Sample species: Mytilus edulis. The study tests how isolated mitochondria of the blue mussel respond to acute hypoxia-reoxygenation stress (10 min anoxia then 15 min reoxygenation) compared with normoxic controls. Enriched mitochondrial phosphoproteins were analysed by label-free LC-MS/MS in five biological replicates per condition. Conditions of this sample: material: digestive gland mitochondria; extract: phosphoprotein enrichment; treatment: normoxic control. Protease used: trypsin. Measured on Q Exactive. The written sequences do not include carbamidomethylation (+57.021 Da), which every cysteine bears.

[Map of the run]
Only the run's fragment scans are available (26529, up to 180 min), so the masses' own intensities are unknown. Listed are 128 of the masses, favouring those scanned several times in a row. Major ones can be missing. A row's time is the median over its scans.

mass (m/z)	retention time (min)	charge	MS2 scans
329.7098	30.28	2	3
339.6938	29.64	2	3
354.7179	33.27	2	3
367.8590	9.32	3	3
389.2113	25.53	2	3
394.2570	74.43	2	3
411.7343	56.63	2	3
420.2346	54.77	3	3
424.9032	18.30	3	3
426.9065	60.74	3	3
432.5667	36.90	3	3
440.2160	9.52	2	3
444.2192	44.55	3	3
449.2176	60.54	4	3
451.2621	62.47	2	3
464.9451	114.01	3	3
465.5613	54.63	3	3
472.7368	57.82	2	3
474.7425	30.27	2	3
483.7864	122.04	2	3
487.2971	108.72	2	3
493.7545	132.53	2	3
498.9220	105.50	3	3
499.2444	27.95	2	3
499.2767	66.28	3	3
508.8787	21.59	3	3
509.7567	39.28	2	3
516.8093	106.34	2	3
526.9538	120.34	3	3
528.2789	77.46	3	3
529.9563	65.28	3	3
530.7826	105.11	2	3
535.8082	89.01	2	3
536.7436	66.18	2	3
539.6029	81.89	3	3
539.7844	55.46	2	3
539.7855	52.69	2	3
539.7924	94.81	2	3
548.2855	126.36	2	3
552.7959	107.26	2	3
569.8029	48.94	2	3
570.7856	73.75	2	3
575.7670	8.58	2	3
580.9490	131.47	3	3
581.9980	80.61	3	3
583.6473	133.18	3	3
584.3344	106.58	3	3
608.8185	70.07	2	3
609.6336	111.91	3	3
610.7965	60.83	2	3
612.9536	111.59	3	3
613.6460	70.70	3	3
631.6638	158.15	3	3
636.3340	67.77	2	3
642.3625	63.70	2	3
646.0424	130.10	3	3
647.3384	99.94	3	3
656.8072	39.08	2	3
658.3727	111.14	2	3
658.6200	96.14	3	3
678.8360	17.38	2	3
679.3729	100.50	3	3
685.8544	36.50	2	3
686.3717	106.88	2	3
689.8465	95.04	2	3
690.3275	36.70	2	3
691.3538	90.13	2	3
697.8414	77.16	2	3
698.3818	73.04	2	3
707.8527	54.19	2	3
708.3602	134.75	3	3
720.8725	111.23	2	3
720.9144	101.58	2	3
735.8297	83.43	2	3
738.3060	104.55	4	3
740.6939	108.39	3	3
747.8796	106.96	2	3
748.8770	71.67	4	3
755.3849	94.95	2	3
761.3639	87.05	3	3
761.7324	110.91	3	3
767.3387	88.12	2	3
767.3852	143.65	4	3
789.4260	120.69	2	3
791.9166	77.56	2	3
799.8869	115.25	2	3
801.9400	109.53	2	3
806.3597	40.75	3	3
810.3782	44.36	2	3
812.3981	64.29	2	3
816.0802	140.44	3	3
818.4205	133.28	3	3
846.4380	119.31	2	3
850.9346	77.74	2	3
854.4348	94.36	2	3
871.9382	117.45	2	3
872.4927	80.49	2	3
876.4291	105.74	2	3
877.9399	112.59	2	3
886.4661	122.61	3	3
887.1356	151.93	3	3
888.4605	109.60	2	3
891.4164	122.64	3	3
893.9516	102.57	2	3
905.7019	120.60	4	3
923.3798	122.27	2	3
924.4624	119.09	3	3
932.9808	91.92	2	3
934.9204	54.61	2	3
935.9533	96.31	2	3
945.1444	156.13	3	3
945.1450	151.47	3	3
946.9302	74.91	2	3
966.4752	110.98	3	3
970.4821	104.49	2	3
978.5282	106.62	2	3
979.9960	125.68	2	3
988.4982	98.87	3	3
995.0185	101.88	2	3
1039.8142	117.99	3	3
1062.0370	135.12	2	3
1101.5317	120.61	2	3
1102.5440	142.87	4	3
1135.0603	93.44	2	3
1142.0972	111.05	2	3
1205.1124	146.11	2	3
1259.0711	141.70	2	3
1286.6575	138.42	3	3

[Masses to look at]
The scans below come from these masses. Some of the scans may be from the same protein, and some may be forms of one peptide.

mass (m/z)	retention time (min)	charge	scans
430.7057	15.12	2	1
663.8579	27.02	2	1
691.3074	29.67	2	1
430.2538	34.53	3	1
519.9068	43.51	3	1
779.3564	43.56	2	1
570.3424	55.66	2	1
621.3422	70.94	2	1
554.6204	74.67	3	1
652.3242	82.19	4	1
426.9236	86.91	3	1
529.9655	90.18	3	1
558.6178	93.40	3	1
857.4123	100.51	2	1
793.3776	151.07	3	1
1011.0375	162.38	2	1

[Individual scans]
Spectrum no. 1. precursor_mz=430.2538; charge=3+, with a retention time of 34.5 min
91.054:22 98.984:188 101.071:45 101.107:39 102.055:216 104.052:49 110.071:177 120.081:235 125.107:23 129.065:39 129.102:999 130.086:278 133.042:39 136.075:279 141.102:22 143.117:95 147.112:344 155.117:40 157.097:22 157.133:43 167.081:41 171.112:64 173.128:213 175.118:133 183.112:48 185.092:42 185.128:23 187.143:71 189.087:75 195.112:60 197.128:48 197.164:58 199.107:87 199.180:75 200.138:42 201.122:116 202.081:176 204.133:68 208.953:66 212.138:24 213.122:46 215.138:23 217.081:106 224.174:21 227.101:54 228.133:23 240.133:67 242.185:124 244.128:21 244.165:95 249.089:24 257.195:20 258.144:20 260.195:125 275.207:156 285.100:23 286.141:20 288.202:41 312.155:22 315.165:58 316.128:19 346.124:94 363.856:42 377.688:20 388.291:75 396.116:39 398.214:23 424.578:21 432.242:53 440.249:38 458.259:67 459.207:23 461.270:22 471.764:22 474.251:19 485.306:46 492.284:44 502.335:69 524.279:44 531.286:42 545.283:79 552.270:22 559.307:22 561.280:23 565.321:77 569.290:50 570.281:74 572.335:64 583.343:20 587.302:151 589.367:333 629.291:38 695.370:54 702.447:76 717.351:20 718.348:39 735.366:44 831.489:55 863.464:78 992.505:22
Plausible peptides: {"KLSEEISNLKK": "99%"}
From: Leucine-rich repeat flightless-interacting protein 2 (MEDL_53540, A0A8S3U5X9)
Peaks accounted for:
ion	m/z
y1-18	129.102
y1	147.112
y5	589.367
y1-17	130.086
immonium E	102.055
y2	275.207
b5	587.302
b2	242.185
SEE internal	346.124
y6	702.447
y3	388.291
b5-17	570.281
y4	502.335
b4	458.259
y5-17	572.335
ISN internal	315.165
y7	831.489
b5-18	569.290
y4-17	485.306
a1	101.107
b4-18	440.249
LSEE internal	459.207
y8-18^2	471.764
a5	559.307
b2-18	224.174
prec-17^3	424.578
y2-18	257.195

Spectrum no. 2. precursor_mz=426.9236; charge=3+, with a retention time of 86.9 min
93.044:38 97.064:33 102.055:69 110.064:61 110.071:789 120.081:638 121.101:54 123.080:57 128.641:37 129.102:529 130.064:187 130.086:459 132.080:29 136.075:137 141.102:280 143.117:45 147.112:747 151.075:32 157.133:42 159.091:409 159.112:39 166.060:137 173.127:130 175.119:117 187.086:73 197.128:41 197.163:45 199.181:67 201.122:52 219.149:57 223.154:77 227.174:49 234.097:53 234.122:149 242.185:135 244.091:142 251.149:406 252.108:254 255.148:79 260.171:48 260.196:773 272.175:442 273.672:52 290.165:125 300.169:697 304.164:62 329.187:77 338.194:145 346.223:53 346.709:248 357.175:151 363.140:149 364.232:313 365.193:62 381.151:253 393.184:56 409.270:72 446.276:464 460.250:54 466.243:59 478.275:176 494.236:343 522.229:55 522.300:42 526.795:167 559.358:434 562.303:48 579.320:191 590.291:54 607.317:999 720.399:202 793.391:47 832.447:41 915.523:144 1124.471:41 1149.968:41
Plausible peptides: {"LLHNEILWLK": "99%"}
From: ubiquitinyl hydrolase 1 (MEDL_16829, A0A8S3R4V8)
Peaks accounted for:
ion	m/z
b5	607.317
immonium H	110.071
y2	260.196
y1	147.112
LW internal	300.169
y1-18	129.102
y3	446.276
y1-17	130.086
LW-28 internal	272.175
y4	559.358
immonium W	159.091
LH internal	251.149
LHNE internal	494.236
b3	364.232
HN internal	252.108
HNE internal	381.151
b6	720.399
a5	579.320
b4	478.275
y8^2	526.795
NEI internal	357.175
HNE-18 internal	363.140
y7	915.523
NE internal	244.091
y2-18	242.185
LH-28 internal	223.154
immonium E	102.055
a2	199.181
b5^2	304.164
LHN internal	365.193
b5-17	590.291
b3-18	346.223
b2	227.174

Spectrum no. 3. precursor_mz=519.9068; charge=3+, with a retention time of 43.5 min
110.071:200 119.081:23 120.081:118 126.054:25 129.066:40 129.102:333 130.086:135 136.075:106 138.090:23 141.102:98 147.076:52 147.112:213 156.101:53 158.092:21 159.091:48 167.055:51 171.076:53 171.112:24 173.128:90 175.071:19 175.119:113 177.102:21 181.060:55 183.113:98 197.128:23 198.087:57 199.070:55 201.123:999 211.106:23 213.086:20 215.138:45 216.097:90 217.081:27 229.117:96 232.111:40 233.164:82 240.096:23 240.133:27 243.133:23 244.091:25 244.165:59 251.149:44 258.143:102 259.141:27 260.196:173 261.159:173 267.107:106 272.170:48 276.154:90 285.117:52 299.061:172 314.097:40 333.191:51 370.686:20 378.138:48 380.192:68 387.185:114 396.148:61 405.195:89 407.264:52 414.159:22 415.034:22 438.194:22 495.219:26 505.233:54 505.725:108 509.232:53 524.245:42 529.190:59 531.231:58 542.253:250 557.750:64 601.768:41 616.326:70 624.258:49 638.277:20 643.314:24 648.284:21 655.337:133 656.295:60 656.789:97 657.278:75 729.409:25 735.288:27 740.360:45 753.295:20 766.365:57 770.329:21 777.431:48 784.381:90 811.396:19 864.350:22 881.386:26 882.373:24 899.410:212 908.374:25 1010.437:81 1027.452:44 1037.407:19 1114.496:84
Plausible peptides: {"DLQSSQDELHEEK": "99%"}
From: Leucine-rich repeat flightless-interacting protein 2 (MEDL_53540, A0A8S3U5X9)
Peaks accounted for:
ion	m/z
a2	201.123
y1-18	129.102
y4	542.253
y1	147.112
y7	899.410
immonium H	110.071
y1-17	130.086
y5	655.337
y3-18	387.185
y8-17^2	505.725
HE internal	267.107
y2-18	258.143
y11-17^2	656.789
b2	229.117
QS internal	216.097
y2	276.154
y6	784.381
y3	405.195
y9	1114.496
y8-17	1010.437
ELH internal	380.192
y9^2	557.750
HEE internal	396.148
y11-18^2	656.295
b5	531.231
y6-18	766.365
QS-18 internal	198.087
y8-18^2	505.233
ELHE internal	509.232
SS-28 internal	147.076
HEE-18 internal	378.138
EL-28 internal	215.138
LH internal	251.149
y8	1027.452
y4-18	524.245
y7-18	881.386
DELH internal	495.219
QD internal	244.091
y7-17	882.373
b2-18	211.106
EL internal	243.133
SS internal	175.071

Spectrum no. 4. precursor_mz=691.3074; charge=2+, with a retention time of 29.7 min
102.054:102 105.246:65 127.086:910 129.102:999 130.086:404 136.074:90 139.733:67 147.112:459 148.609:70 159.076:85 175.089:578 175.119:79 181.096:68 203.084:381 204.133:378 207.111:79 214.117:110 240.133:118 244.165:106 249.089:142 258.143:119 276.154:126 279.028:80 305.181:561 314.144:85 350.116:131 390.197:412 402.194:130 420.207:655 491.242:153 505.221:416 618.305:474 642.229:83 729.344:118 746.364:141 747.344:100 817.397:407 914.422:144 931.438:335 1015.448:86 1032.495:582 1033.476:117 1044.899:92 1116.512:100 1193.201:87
Plausible peptides: {"AMM[Oxidation]TNAQLDNEK": "99%"}
From: Leucine-rich repeat flightless-interacting protein 2 (MEDL_53540, A0A8S3U5X9)
Peaks accounted for:
ion	m/z
y1-18	129.102
y9	1032.495
a2	175.089
y5	618.305
y1	147.112
y4	505.221
y3	390.197
y7	817.397
y1-17	130.086
b2	203.084
y8	931.438
y8-17	914.422
M[Oxidation]T internal	249.089
y6	746.364
b3	350.116
y2	276.154
y2-18	258.143
y6-17	729.344
immonium E	102.054
NAQ internal	314.144

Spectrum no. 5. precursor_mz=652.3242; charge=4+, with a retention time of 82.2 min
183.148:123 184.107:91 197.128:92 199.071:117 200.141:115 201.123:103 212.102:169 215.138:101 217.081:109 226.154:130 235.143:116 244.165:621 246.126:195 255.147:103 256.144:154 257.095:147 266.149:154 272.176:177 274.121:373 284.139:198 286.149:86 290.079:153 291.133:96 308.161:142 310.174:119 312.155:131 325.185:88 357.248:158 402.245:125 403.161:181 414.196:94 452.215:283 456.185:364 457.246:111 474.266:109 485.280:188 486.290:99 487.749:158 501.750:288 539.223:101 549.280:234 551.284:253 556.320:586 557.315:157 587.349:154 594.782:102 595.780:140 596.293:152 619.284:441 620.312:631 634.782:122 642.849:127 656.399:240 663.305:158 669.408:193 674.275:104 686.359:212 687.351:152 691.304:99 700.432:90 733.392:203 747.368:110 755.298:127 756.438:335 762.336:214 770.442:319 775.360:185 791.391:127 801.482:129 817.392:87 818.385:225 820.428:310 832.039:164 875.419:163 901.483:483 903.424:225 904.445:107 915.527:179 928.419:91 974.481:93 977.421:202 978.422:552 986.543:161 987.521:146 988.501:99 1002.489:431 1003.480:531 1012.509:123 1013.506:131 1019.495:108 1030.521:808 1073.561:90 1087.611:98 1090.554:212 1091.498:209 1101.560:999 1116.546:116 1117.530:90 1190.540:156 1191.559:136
Plausible peptides: {"IGLCHGHQVVPWGDTESLAM[Oxidation]VQR": "90%"}
From: Vacuolar protein sorting-associated protein 29 (MEDL_41034, A0A8S3TBR9)
Peaks accounted for:
ion	m/z
b10	1101.560
y5	620.312
y5-64	556.320
b9	1002.489
PWGD internal	456.185
y7-64	756.438
y7	820.428
b9^2	501.750
b8^2	452.215
b10^2	551.284
y4	549.280
b8	903.424
y6	733.392
y4-64	485.280
b7	775.360
y18^2	1013.506
y3	402.245
a7	747.368
b17-18^2	928.419
a10	1073.561
y2-17	286.149

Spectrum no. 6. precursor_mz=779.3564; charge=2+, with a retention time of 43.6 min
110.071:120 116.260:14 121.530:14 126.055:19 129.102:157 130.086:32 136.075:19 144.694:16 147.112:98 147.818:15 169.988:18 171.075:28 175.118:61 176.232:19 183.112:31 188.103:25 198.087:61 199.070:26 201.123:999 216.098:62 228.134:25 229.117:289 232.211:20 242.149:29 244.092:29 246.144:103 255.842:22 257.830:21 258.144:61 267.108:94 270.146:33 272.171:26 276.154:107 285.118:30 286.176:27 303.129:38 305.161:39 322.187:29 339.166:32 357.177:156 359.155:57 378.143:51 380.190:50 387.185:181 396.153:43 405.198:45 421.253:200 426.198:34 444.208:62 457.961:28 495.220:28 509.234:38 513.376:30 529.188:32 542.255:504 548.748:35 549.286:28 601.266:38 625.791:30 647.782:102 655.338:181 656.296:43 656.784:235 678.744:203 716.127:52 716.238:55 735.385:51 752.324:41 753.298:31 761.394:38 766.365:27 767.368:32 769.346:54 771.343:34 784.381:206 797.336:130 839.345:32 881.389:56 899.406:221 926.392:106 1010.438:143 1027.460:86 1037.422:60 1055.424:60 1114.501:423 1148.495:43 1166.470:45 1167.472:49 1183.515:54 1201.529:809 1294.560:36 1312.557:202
The same neutral mass as scan 3, at another charge and at about the same time. Shared peaks include that scan's y2, y3, y4, y5, y6, y7, y8 and y9.
Plausible peptides: {"DLQSSQDELHEEK": "99%"}
From: Leucine-rich repeat flightless-interacting protein 2 (MEDL_53540, A0A8S3U5X9)
Peaks accounted for:
ion	m/z
a2	201.123
y10	1201.529
y4	542.255
y9	1114.501
b2	229.117
y11-17^2	656.784
y7	899.406
y6	784.381
y11-17	1312.557
y3-18	387.185
y5	655.338
y1-18	129.102
b3	357.177
y8-17	1010.438
immonium H	110.071
y2	276.154
y1	147.112
HE internal	267.108
y8	1027.460
b4	444.208
QS internal	216.098
y2-18	258.144
QS-18 internal	198.087
y7-18	881.389
y10-18	1183.515
ELH internal	380.190
y3	405.198
y11-18^2	656.296
HEE internal	396.153
y10^2	601.266
ELHE internal	509.234
QSS internal	303.129
y9-18^2	548.748
b4-18	426.198
y1-17	130.086
b3-18	339.166
QSS-18 internal	285.118
LQ internal	242.149
QD internal	244.092
DELH internal	495.220
y6-18	766.365
QS-28 internal	188.103

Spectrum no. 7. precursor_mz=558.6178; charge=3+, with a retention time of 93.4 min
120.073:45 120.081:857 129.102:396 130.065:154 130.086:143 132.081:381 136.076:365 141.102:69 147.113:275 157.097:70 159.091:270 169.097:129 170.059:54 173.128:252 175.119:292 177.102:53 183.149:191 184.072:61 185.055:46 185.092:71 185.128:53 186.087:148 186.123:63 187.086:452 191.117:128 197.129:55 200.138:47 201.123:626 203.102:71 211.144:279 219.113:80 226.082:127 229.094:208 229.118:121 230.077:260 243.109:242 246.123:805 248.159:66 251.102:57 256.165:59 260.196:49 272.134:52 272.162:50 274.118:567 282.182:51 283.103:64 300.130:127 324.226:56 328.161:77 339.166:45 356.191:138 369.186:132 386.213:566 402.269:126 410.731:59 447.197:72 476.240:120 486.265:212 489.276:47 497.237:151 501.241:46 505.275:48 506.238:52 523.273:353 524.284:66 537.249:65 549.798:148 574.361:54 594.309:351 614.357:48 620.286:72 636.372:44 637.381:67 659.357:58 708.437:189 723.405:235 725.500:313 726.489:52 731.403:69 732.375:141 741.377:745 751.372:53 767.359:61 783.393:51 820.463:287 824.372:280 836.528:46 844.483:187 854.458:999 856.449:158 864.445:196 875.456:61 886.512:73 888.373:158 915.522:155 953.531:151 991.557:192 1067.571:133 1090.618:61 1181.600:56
Plausible peptides: {"SWFANNVLFAHPNR at M+1": "99%"}
From: ubiquitinyl hydrolase 1 (MEDL_16829, A0A8S3R4V8)
Peaks accounted for:
ion	m/z
y7	854.458
immonium F	120.081
a2	246.123
y6	741.377
b2	274.118
y3	386.213
y4	523.273
y5	594.309
y1	175.119
immonium W	159.091
y8	953.531
y9	1067.571
y3-17	369.186
ANN internal	300.130
NNV internal	328.161
FANN internal	447.197
y2-17	272.134

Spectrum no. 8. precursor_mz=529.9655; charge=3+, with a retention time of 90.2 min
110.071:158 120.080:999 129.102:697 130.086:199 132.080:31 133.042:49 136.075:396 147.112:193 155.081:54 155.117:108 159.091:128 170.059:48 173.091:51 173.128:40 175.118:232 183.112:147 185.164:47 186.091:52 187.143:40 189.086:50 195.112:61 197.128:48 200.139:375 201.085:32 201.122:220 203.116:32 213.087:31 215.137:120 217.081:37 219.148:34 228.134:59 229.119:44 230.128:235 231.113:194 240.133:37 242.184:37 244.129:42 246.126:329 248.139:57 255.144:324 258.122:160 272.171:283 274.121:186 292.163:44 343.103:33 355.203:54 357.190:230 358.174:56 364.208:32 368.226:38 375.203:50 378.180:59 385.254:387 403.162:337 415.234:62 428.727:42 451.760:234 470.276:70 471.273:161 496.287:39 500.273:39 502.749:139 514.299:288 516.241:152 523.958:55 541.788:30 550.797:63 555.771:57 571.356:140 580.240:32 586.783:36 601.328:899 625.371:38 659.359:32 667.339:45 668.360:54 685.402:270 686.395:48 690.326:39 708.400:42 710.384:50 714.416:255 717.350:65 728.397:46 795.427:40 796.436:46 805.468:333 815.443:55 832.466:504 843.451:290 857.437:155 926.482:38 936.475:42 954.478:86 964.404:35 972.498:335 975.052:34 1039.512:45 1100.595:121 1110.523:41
Plausible peptides: {"QFVLKEELSELPR": "99%"}
From: Fatty acyl-CoA reductase (MEDL_13504, A0A8S3QUM1)
Peaks accounted for:
ion	m/z
immonium F	120.080
y5	601.328
y3	385.254
y8	972.498
y2-17	255.144
y7	843.451
y4	514.299
y2	272.171
y6	714.416
y1	175.118
b3-18	357.190
LS internal	201.122
b2-18	258.122
b7-17	857.437
LS-18 internal	183.112
y9	1100.595
y8-18	954.478
b4-18	470.276
y9^2	550.797
a2	248.139
b3-17	358.174
prec-18^3	523.958
SE-28 internal	189.086
b3	375.203
b6-17	728.397
y5-18^2	292.163
b7-18^2	428.727
LS-28 internal	173.128
LKEE internal	500.273
y4-18	496.287
y3-17	368.226
LK internal	242.184
SE internal	217.081
b6-18^2	364.208
y9-18^2	541.788

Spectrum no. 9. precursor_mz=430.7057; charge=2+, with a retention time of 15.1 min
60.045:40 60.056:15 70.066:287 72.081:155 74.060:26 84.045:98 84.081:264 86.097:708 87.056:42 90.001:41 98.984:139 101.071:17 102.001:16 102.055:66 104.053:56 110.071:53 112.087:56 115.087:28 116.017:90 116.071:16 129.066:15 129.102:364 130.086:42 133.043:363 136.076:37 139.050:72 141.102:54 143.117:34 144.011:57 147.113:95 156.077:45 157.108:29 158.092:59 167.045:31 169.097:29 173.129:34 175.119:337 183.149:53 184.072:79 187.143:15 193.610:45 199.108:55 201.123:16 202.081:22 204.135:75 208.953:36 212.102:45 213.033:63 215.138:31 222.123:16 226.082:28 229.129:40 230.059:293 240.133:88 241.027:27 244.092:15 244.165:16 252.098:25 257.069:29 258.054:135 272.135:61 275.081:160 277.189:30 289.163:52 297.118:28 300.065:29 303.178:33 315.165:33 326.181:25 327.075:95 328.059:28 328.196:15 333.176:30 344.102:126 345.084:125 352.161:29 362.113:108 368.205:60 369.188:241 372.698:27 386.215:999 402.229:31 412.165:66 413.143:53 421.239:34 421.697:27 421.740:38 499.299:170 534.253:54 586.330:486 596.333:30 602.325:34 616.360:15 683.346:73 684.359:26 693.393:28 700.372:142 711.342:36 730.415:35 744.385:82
Plausible peptides: {"CNSLPNR": "99%"}
From: Vacuolar protein sorting-associated protein 29 (MEDL_41034, A0A8S3TBR9)
Peaks accounted for:
ion	m/z
y3	386.215
immonium L/I	86.097
y5	586.330
a1	133.043
y1	175.119
immonium P	70.066
y3-17	369.188
y4	499.299
b2	275.081
y6	700.372
b2-17	258.054
b3-18	344.102
b3-17	345.084
b3	362.113
NS-18 internal	184.072
y6-17	683.346
y2-17	272.135
y3-18	368.205
y1-17	158.092
immonium R-17	112.087
y2	289.163
PN internal	212.102
immonium N	87.056
immonium S	60.045
SL-28 internal	173.129
NSL internal	315.165
y1-18	157.108
b2-18	257.069
prec-18^2	421.697
NS internal	202.081
SL internal	201.123

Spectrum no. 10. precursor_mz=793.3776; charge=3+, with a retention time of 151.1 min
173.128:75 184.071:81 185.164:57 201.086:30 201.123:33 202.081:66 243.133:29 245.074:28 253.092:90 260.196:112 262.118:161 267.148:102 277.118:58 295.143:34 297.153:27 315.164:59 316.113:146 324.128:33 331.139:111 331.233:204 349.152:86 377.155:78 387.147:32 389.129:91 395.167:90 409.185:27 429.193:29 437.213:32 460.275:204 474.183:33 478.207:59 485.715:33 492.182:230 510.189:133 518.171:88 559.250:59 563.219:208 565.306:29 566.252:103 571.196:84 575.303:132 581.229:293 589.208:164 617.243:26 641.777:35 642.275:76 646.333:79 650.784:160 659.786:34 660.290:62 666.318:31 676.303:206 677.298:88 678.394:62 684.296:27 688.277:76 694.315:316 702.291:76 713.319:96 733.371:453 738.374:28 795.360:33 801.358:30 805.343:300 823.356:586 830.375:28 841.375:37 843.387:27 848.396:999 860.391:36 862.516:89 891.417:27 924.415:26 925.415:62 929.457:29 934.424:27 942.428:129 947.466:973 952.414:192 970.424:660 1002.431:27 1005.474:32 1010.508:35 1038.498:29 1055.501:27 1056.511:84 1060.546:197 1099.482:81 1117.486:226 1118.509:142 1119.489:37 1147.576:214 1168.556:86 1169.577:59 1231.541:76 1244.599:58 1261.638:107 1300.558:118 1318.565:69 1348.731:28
Plausible peptides: {"EQHDALEFFNSLVDSADEALK": "99%"}
From: ubiquitinyl hydrolase 1 (MEDL_16829, A0A8S3R4V8)
Peaks accounted for:
ion	m/z
y8	848.396
y9	947.466
b8	970.424
b7	823.356
y7	733.371
b6	694.315
b7-18	805.343
b5	581.229
b4-18	492.182
b9	1117.486
y11	1147.576
b5-18	563.219
b6-18	676.303
y3	331.233
y4	460.275
y10	1060.546
b8-18	952.414
FN internal	262.118
b11-18^2	650.784
ADE internal	316.113
b4	510.189
y5	575.303
a8	942.428
b11-18	1300.558
y2	260.196
FNS-18 internal	331.139
FF-28 internal	267.148
DSAD internal	389.129
HD internal	253.092
b3	395.167
FNS internal	349.152
NS-18 internal	184.071
b9-18	1099.482
y6	646.333
b3-18	377.155
b10	1231.541
SL-28 internal	173.128
b11	1318.565
NS internal	202.081
NSL internal	315.164
b9^2	559.250
EF internal	277.118
y12-17	1244.599
FF internal	295.143
b11^2	659.786
HDA internal	324.128
b8^2	485.715
a7	795.360
SL internal	201.123
ADEA internal	387.147
HDAL internal	437.213
a6	666.318
EA internal	201.086
LE internal	243.133
y9-18	929.457
DALE internal	429.193
DE internal	245.074
FFN internal	409.185
NSL-18 internal	297.153

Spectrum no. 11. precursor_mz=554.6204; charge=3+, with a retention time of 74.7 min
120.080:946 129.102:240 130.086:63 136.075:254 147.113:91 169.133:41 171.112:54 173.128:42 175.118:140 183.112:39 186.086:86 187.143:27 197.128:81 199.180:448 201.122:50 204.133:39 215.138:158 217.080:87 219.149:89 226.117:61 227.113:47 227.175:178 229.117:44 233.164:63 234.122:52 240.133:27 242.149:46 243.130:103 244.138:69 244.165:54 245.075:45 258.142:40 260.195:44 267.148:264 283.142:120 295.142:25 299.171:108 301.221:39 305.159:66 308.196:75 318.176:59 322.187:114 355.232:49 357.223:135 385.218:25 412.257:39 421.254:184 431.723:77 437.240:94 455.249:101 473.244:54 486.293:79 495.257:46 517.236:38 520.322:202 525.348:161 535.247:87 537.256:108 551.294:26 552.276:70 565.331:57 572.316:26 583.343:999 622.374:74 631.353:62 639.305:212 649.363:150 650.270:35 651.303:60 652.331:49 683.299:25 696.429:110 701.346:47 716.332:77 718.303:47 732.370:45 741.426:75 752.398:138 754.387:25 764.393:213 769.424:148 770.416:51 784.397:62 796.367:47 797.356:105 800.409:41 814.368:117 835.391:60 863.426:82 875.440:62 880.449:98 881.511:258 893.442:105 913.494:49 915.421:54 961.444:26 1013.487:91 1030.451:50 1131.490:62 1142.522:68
Plausible peptides: {"SRLPVSEEDEVVFR": "99%"}
From: Connector enhancer of kinase suppressor of ras 3,CNK3/IPCEF1 fusion protein,Connector enhancer of kinase suppressor of ras 2 (MEDL_39829, A0A8S3T7R5)
Peaks accounted for:
ion	m/z
immonium F	120.080
y6	764.393
y4	520.322
y3	421.254
y5	649.363
b7	769.424
y1	175.118
b7-17	752.398
b3	357.223
y2	322.187
y7	893.442
b8-18	880.449
b9	1013.487
a7	741.426
b6-18	622.374
b2	244.138
b10	1142.522
y2-17	305.159
y5-18	631.353
b2-17	227.113
y12-17^2	701.346
b7^2	385.218

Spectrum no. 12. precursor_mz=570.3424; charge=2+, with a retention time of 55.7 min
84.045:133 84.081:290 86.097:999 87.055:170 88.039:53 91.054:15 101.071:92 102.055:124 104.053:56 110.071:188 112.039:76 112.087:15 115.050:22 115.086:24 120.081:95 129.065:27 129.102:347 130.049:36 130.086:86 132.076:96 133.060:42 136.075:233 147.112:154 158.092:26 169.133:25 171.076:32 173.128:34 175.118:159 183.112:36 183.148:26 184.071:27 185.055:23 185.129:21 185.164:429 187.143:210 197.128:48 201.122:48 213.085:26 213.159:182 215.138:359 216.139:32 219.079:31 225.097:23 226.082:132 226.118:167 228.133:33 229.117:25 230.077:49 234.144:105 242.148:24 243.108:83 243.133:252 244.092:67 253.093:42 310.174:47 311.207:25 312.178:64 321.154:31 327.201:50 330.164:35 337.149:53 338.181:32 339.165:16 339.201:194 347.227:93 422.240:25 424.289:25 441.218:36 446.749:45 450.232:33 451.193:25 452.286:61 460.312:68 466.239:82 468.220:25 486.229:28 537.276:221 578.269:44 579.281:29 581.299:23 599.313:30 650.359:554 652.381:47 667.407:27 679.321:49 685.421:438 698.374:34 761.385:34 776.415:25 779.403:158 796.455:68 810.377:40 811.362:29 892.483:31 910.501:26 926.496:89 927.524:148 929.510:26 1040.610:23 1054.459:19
Plausible peptides: {"VLNQPQILSK": "99%"}
From: ubiquitinyl hydrolase 1 (MEDL_16829, A0A8S3R4V8)
Peaks accounted for:
ion	m/z
immonium L/I	86.097
y6	685.421
a2	185.164
y1-18	129.102
immonium K-17	84.081
PQI internal	339.201
b2	213.159
immonium N	87.055
y1	147.112
y8	927.524
immonium Q-17	84.045
y2	234.144
y3	347.227
immonium Q	101.071
y1-17	130.086
y7-17	796.455
y4	460.312
PQIL internal	452.286
b3	327.201
b3-17	310.174
y6-18	667.407
y8-17	910.501
NQPQ internal	468.220
y9	1040.610
Probable second peptide in the scan: TIDIVIHDSK [z=2] - b2 215.138, b3 330.164, y4 486.229, y5 599.313, y8 926.496

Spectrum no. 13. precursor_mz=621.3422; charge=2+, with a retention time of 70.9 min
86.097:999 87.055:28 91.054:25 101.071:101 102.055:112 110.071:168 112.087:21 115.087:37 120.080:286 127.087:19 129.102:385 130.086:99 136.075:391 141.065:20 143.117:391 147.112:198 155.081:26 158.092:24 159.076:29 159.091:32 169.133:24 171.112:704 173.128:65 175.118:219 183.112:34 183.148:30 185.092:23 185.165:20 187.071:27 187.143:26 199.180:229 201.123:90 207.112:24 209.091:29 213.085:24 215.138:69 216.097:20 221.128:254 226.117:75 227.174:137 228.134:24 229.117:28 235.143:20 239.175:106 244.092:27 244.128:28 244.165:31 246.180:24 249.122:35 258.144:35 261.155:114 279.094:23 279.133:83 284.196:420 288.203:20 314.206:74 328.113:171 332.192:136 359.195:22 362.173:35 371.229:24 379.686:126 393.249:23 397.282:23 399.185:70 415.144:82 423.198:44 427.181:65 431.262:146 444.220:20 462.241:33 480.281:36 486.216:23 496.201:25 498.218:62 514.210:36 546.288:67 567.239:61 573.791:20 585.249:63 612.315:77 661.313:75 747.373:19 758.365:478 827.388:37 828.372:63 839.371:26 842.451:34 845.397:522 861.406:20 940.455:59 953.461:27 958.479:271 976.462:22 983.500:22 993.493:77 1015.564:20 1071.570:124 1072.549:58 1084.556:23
Plausible peptides: {"AVLLSPDDVANK": "99%"}
From: ubiquitinyl hydrolase 1 (MEDL_16829, A0A8S3R4V8)
Peaks accounted for:
ion	m/z
immonium L/I	86.097
b2	171.112
y8	845.397
y7	758.365
b3	284.196
a2	143.117
y1-18	129.102
y9	958.479
LL-28 internal	199.180
y1	147.112
PDD internal	328.113
y4	431.262
LL internal	227.174
y3	332.192
y7^2	379.686
y10	1071.570
y2	261.155
y1-17	130.086
LS internal	201.123
SPDD internal	415.144
y6	661.313
LLS internal	314.206
y5	546.288
LS-28 internal	173.128
PDDV internal	427.181
y8-17	828.372
PDDVA internal	498.218
y8^2	423.198
y8-18	827.388
LS-18 internal	183.112
y2-17	244.128
immonium N	87.055
PD internal	213.085
b4	397.282
SP internal	185.092

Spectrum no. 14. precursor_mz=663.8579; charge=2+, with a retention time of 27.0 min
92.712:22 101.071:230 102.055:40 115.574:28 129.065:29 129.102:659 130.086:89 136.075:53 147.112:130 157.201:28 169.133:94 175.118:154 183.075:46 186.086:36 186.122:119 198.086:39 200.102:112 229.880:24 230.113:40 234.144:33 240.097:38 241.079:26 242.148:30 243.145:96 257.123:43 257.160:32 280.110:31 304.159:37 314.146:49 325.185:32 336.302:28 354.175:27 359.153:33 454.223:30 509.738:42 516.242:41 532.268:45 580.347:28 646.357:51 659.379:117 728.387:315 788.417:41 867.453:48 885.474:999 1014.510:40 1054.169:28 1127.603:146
Plausible peptides: {"AQGGKPEGSLNLR": "99%"}
From: Phosphoinositide phospholipase C (MEDL_50967, A0A8S3U4V6)
Peaks accounted for:
ion	m/z
y8	885.474
immonium Q	101.071
y1	175.118
y11	1127.603
GK internal	186.122
y6	659.379
b2	200.102
GGK internal	243.145
b4	314.146
b2-17	183.075
b3	257.123
y7	788.417
immonium E	102.055
b3-17	240.097
QG internal	186.086
b8-18^2	354.175

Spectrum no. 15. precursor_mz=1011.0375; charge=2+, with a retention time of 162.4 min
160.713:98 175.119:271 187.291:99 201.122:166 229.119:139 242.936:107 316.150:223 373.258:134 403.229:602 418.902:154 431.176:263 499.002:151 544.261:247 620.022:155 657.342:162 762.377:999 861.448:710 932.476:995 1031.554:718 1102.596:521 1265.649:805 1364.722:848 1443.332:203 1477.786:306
Plausible peptides: {"DLSDLIVYAVAVPFDLDR": "99%"}
From: Phosphoinositide phospholipase C (MEDL_50967, A0A8S3U4V6)
Peaks accounted for:
ion	m/z
y6	762.377
y8	932.476
y12	1364.722
y11	1265.649
y9	1031.554
y7	861.448
y3	403.229
y10	1102.596
y1	175.119
b4	431.176
b5	544.261
b3	316.150
a2	201.122
b6	657.342
b2	229.119

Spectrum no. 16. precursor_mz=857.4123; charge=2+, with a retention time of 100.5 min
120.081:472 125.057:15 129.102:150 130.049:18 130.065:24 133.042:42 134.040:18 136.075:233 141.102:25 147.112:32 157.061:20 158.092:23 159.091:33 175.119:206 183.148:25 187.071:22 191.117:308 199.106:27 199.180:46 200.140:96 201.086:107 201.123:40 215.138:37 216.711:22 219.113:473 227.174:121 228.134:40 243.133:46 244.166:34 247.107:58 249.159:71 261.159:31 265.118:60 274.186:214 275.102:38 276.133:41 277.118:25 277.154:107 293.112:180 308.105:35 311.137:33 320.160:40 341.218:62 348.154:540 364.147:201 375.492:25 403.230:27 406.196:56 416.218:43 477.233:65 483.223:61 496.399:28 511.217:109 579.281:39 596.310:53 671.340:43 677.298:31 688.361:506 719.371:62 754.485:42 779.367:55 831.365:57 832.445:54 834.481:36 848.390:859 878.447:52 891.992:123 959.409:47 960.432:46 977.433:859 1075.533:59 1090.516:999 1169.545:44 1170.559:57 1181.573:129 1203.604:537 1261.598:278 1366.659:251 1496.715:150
Plausible peptides: {"FAEYLLECPTSEVR": "99%"}
From: ubiquitinyl hydrolase 1 (MEDL_16829, A0A8S3R4V8)
Peaks accounted for:
ion	m/z
y9	1090.516
y8	977.433
y7	848.390
b3	348.154
y10	1203.604
y6	688.361
b2	219.113
immonium F	120.081
a2	191.117
y11	1366.659
immonium Y	136.075
y2	274.186
y1	175.119
AEY internal	364.147
EY internal	293.112
LL internal	227.174
b4	511.217
YL internal	277.154
AE internal	201.086
YL-28 internal	249.159
AEYL internal	477.233
b6-18	719.371
a4	483.223
EY-28 internal	265.118
y7-17	831.365
EYL internal	406.196
LL-28 internal	199.180
LE internal	243.133
y6-17	671.340
immonium C(cam)	133.042
a3	320.160
EY-18 internal	275.102
LE-28 internal	215.138
y3	403.230
PT internal	199.106
y1-17	158.092

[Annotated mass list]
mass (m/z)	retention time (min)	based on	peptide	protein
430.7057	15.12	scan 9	CNSLPNR	Vacuolar protein sorting-associated protein 29 (A0A8S3TBR9)
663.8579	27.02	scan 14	AQGGKPEGSLNLR	Phosphoinositide phospholipase C (A0A8S3U4V6)
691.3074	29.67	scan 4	AMM[Oxidation]TNAQLDNEK	Leucine-rich repeat flightless-interacting protein 2 (A0A8S3U5X9)
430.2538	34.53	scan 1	KLSEEISNLKK	Leucine-rich repeat flightless-interacting protein 2 (A0A8S3U5X9)
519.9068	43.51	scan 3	DLQSSQDELHEEK	Leucine-rich repeat flightless-interacting protein 2 (A0A8S3U5X9)
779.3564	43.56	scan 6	DLQSSQDELHEEK	Leucine-rich repeat flightless-interacting protein 2 (A0A8S3U5X9)
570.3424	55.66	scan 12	VLNQPQILSK	ubiquitinyl hydrolase 1 (A0A8S3R4V8)
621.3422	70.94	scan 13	AVLLSPDDVANK	ubiquitinyl hydrolase 1 (A0A8S3R4V8)
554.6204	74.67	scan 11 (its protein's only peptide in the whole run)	SRLPVSEEDEVVFR	Connector enhancer of kinase suppressor of ras 3,CNK3/IPCEF1 fusion protein,Connector enhancer of kinase suppressor of ras 2 (A0A8S3T7R5) (rests on one peptide)
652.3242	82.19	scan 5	IGLCHGHQVVPWGDTESLAM[Oxidation]VQR	Vacuolar protein sorting-associated protein 29 (A0A8S3TBR9)
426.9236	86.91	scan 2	LLHNEILWLK	ubiquitinyl hydrolase 1 (A0A8S3R4V8)
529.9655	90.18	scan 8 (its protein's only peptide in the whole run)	QFVLKEELSELPR	Fatty acyl-CoA reductase (A0A8S3QUM1) (rests on one peptide)
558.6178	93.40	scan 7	SWFANNVLFAHPNR at M+1	ubiquitinyl hydrolase 1 (A0A8S3R4V8)
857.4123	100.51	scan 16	FAEYLLECPTSEVR	ubiquitinyl hydrolase 1 (A0A8S3R4V8)
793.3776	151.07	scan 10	EQHDALEFFNSLVDSADEALK	ubiquitinyl hydrolase 1 (A0A8S3R4V8)
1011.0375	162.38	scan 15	DLSDLIVYAVAVPFDLDR	Phosphoinositide phospholipase C (A0A8S3U4V6)

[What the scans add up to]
- Scans 1, 3, 4 and 6: 3 peptides of Leucine-rich repeat flightless-interacting protein 2 (MEDL_53540, A0A8S3U5X9). These scans cover residues 117-128 and 248-271 of its 391 residues.
- Scans 2, 7, 10, 12, 13 and 16: 6 peptides of ubiquitinyl hydrolase 1 (MEDL_16829, A0A8S3R4V8). These scans cover residues 782-793, 1392-1401, 1668-1698 and 2057-2084 of its 2565 residues.
- Scans 5 and 9: 2 peptides of Vacuolar protein sorting-associated protein 29 (MEDL_41034, A0A8S3TBR9). These scans cover residues 15-21 and 82-104 of its 185 residues.
- Scans 14 and 15: 2 peptides of Phosphoinositide phospholipase C (MEDL_50967, A0A8S3U4V6). These scans cover residues 56-68 and 919-936 of its 982 residues.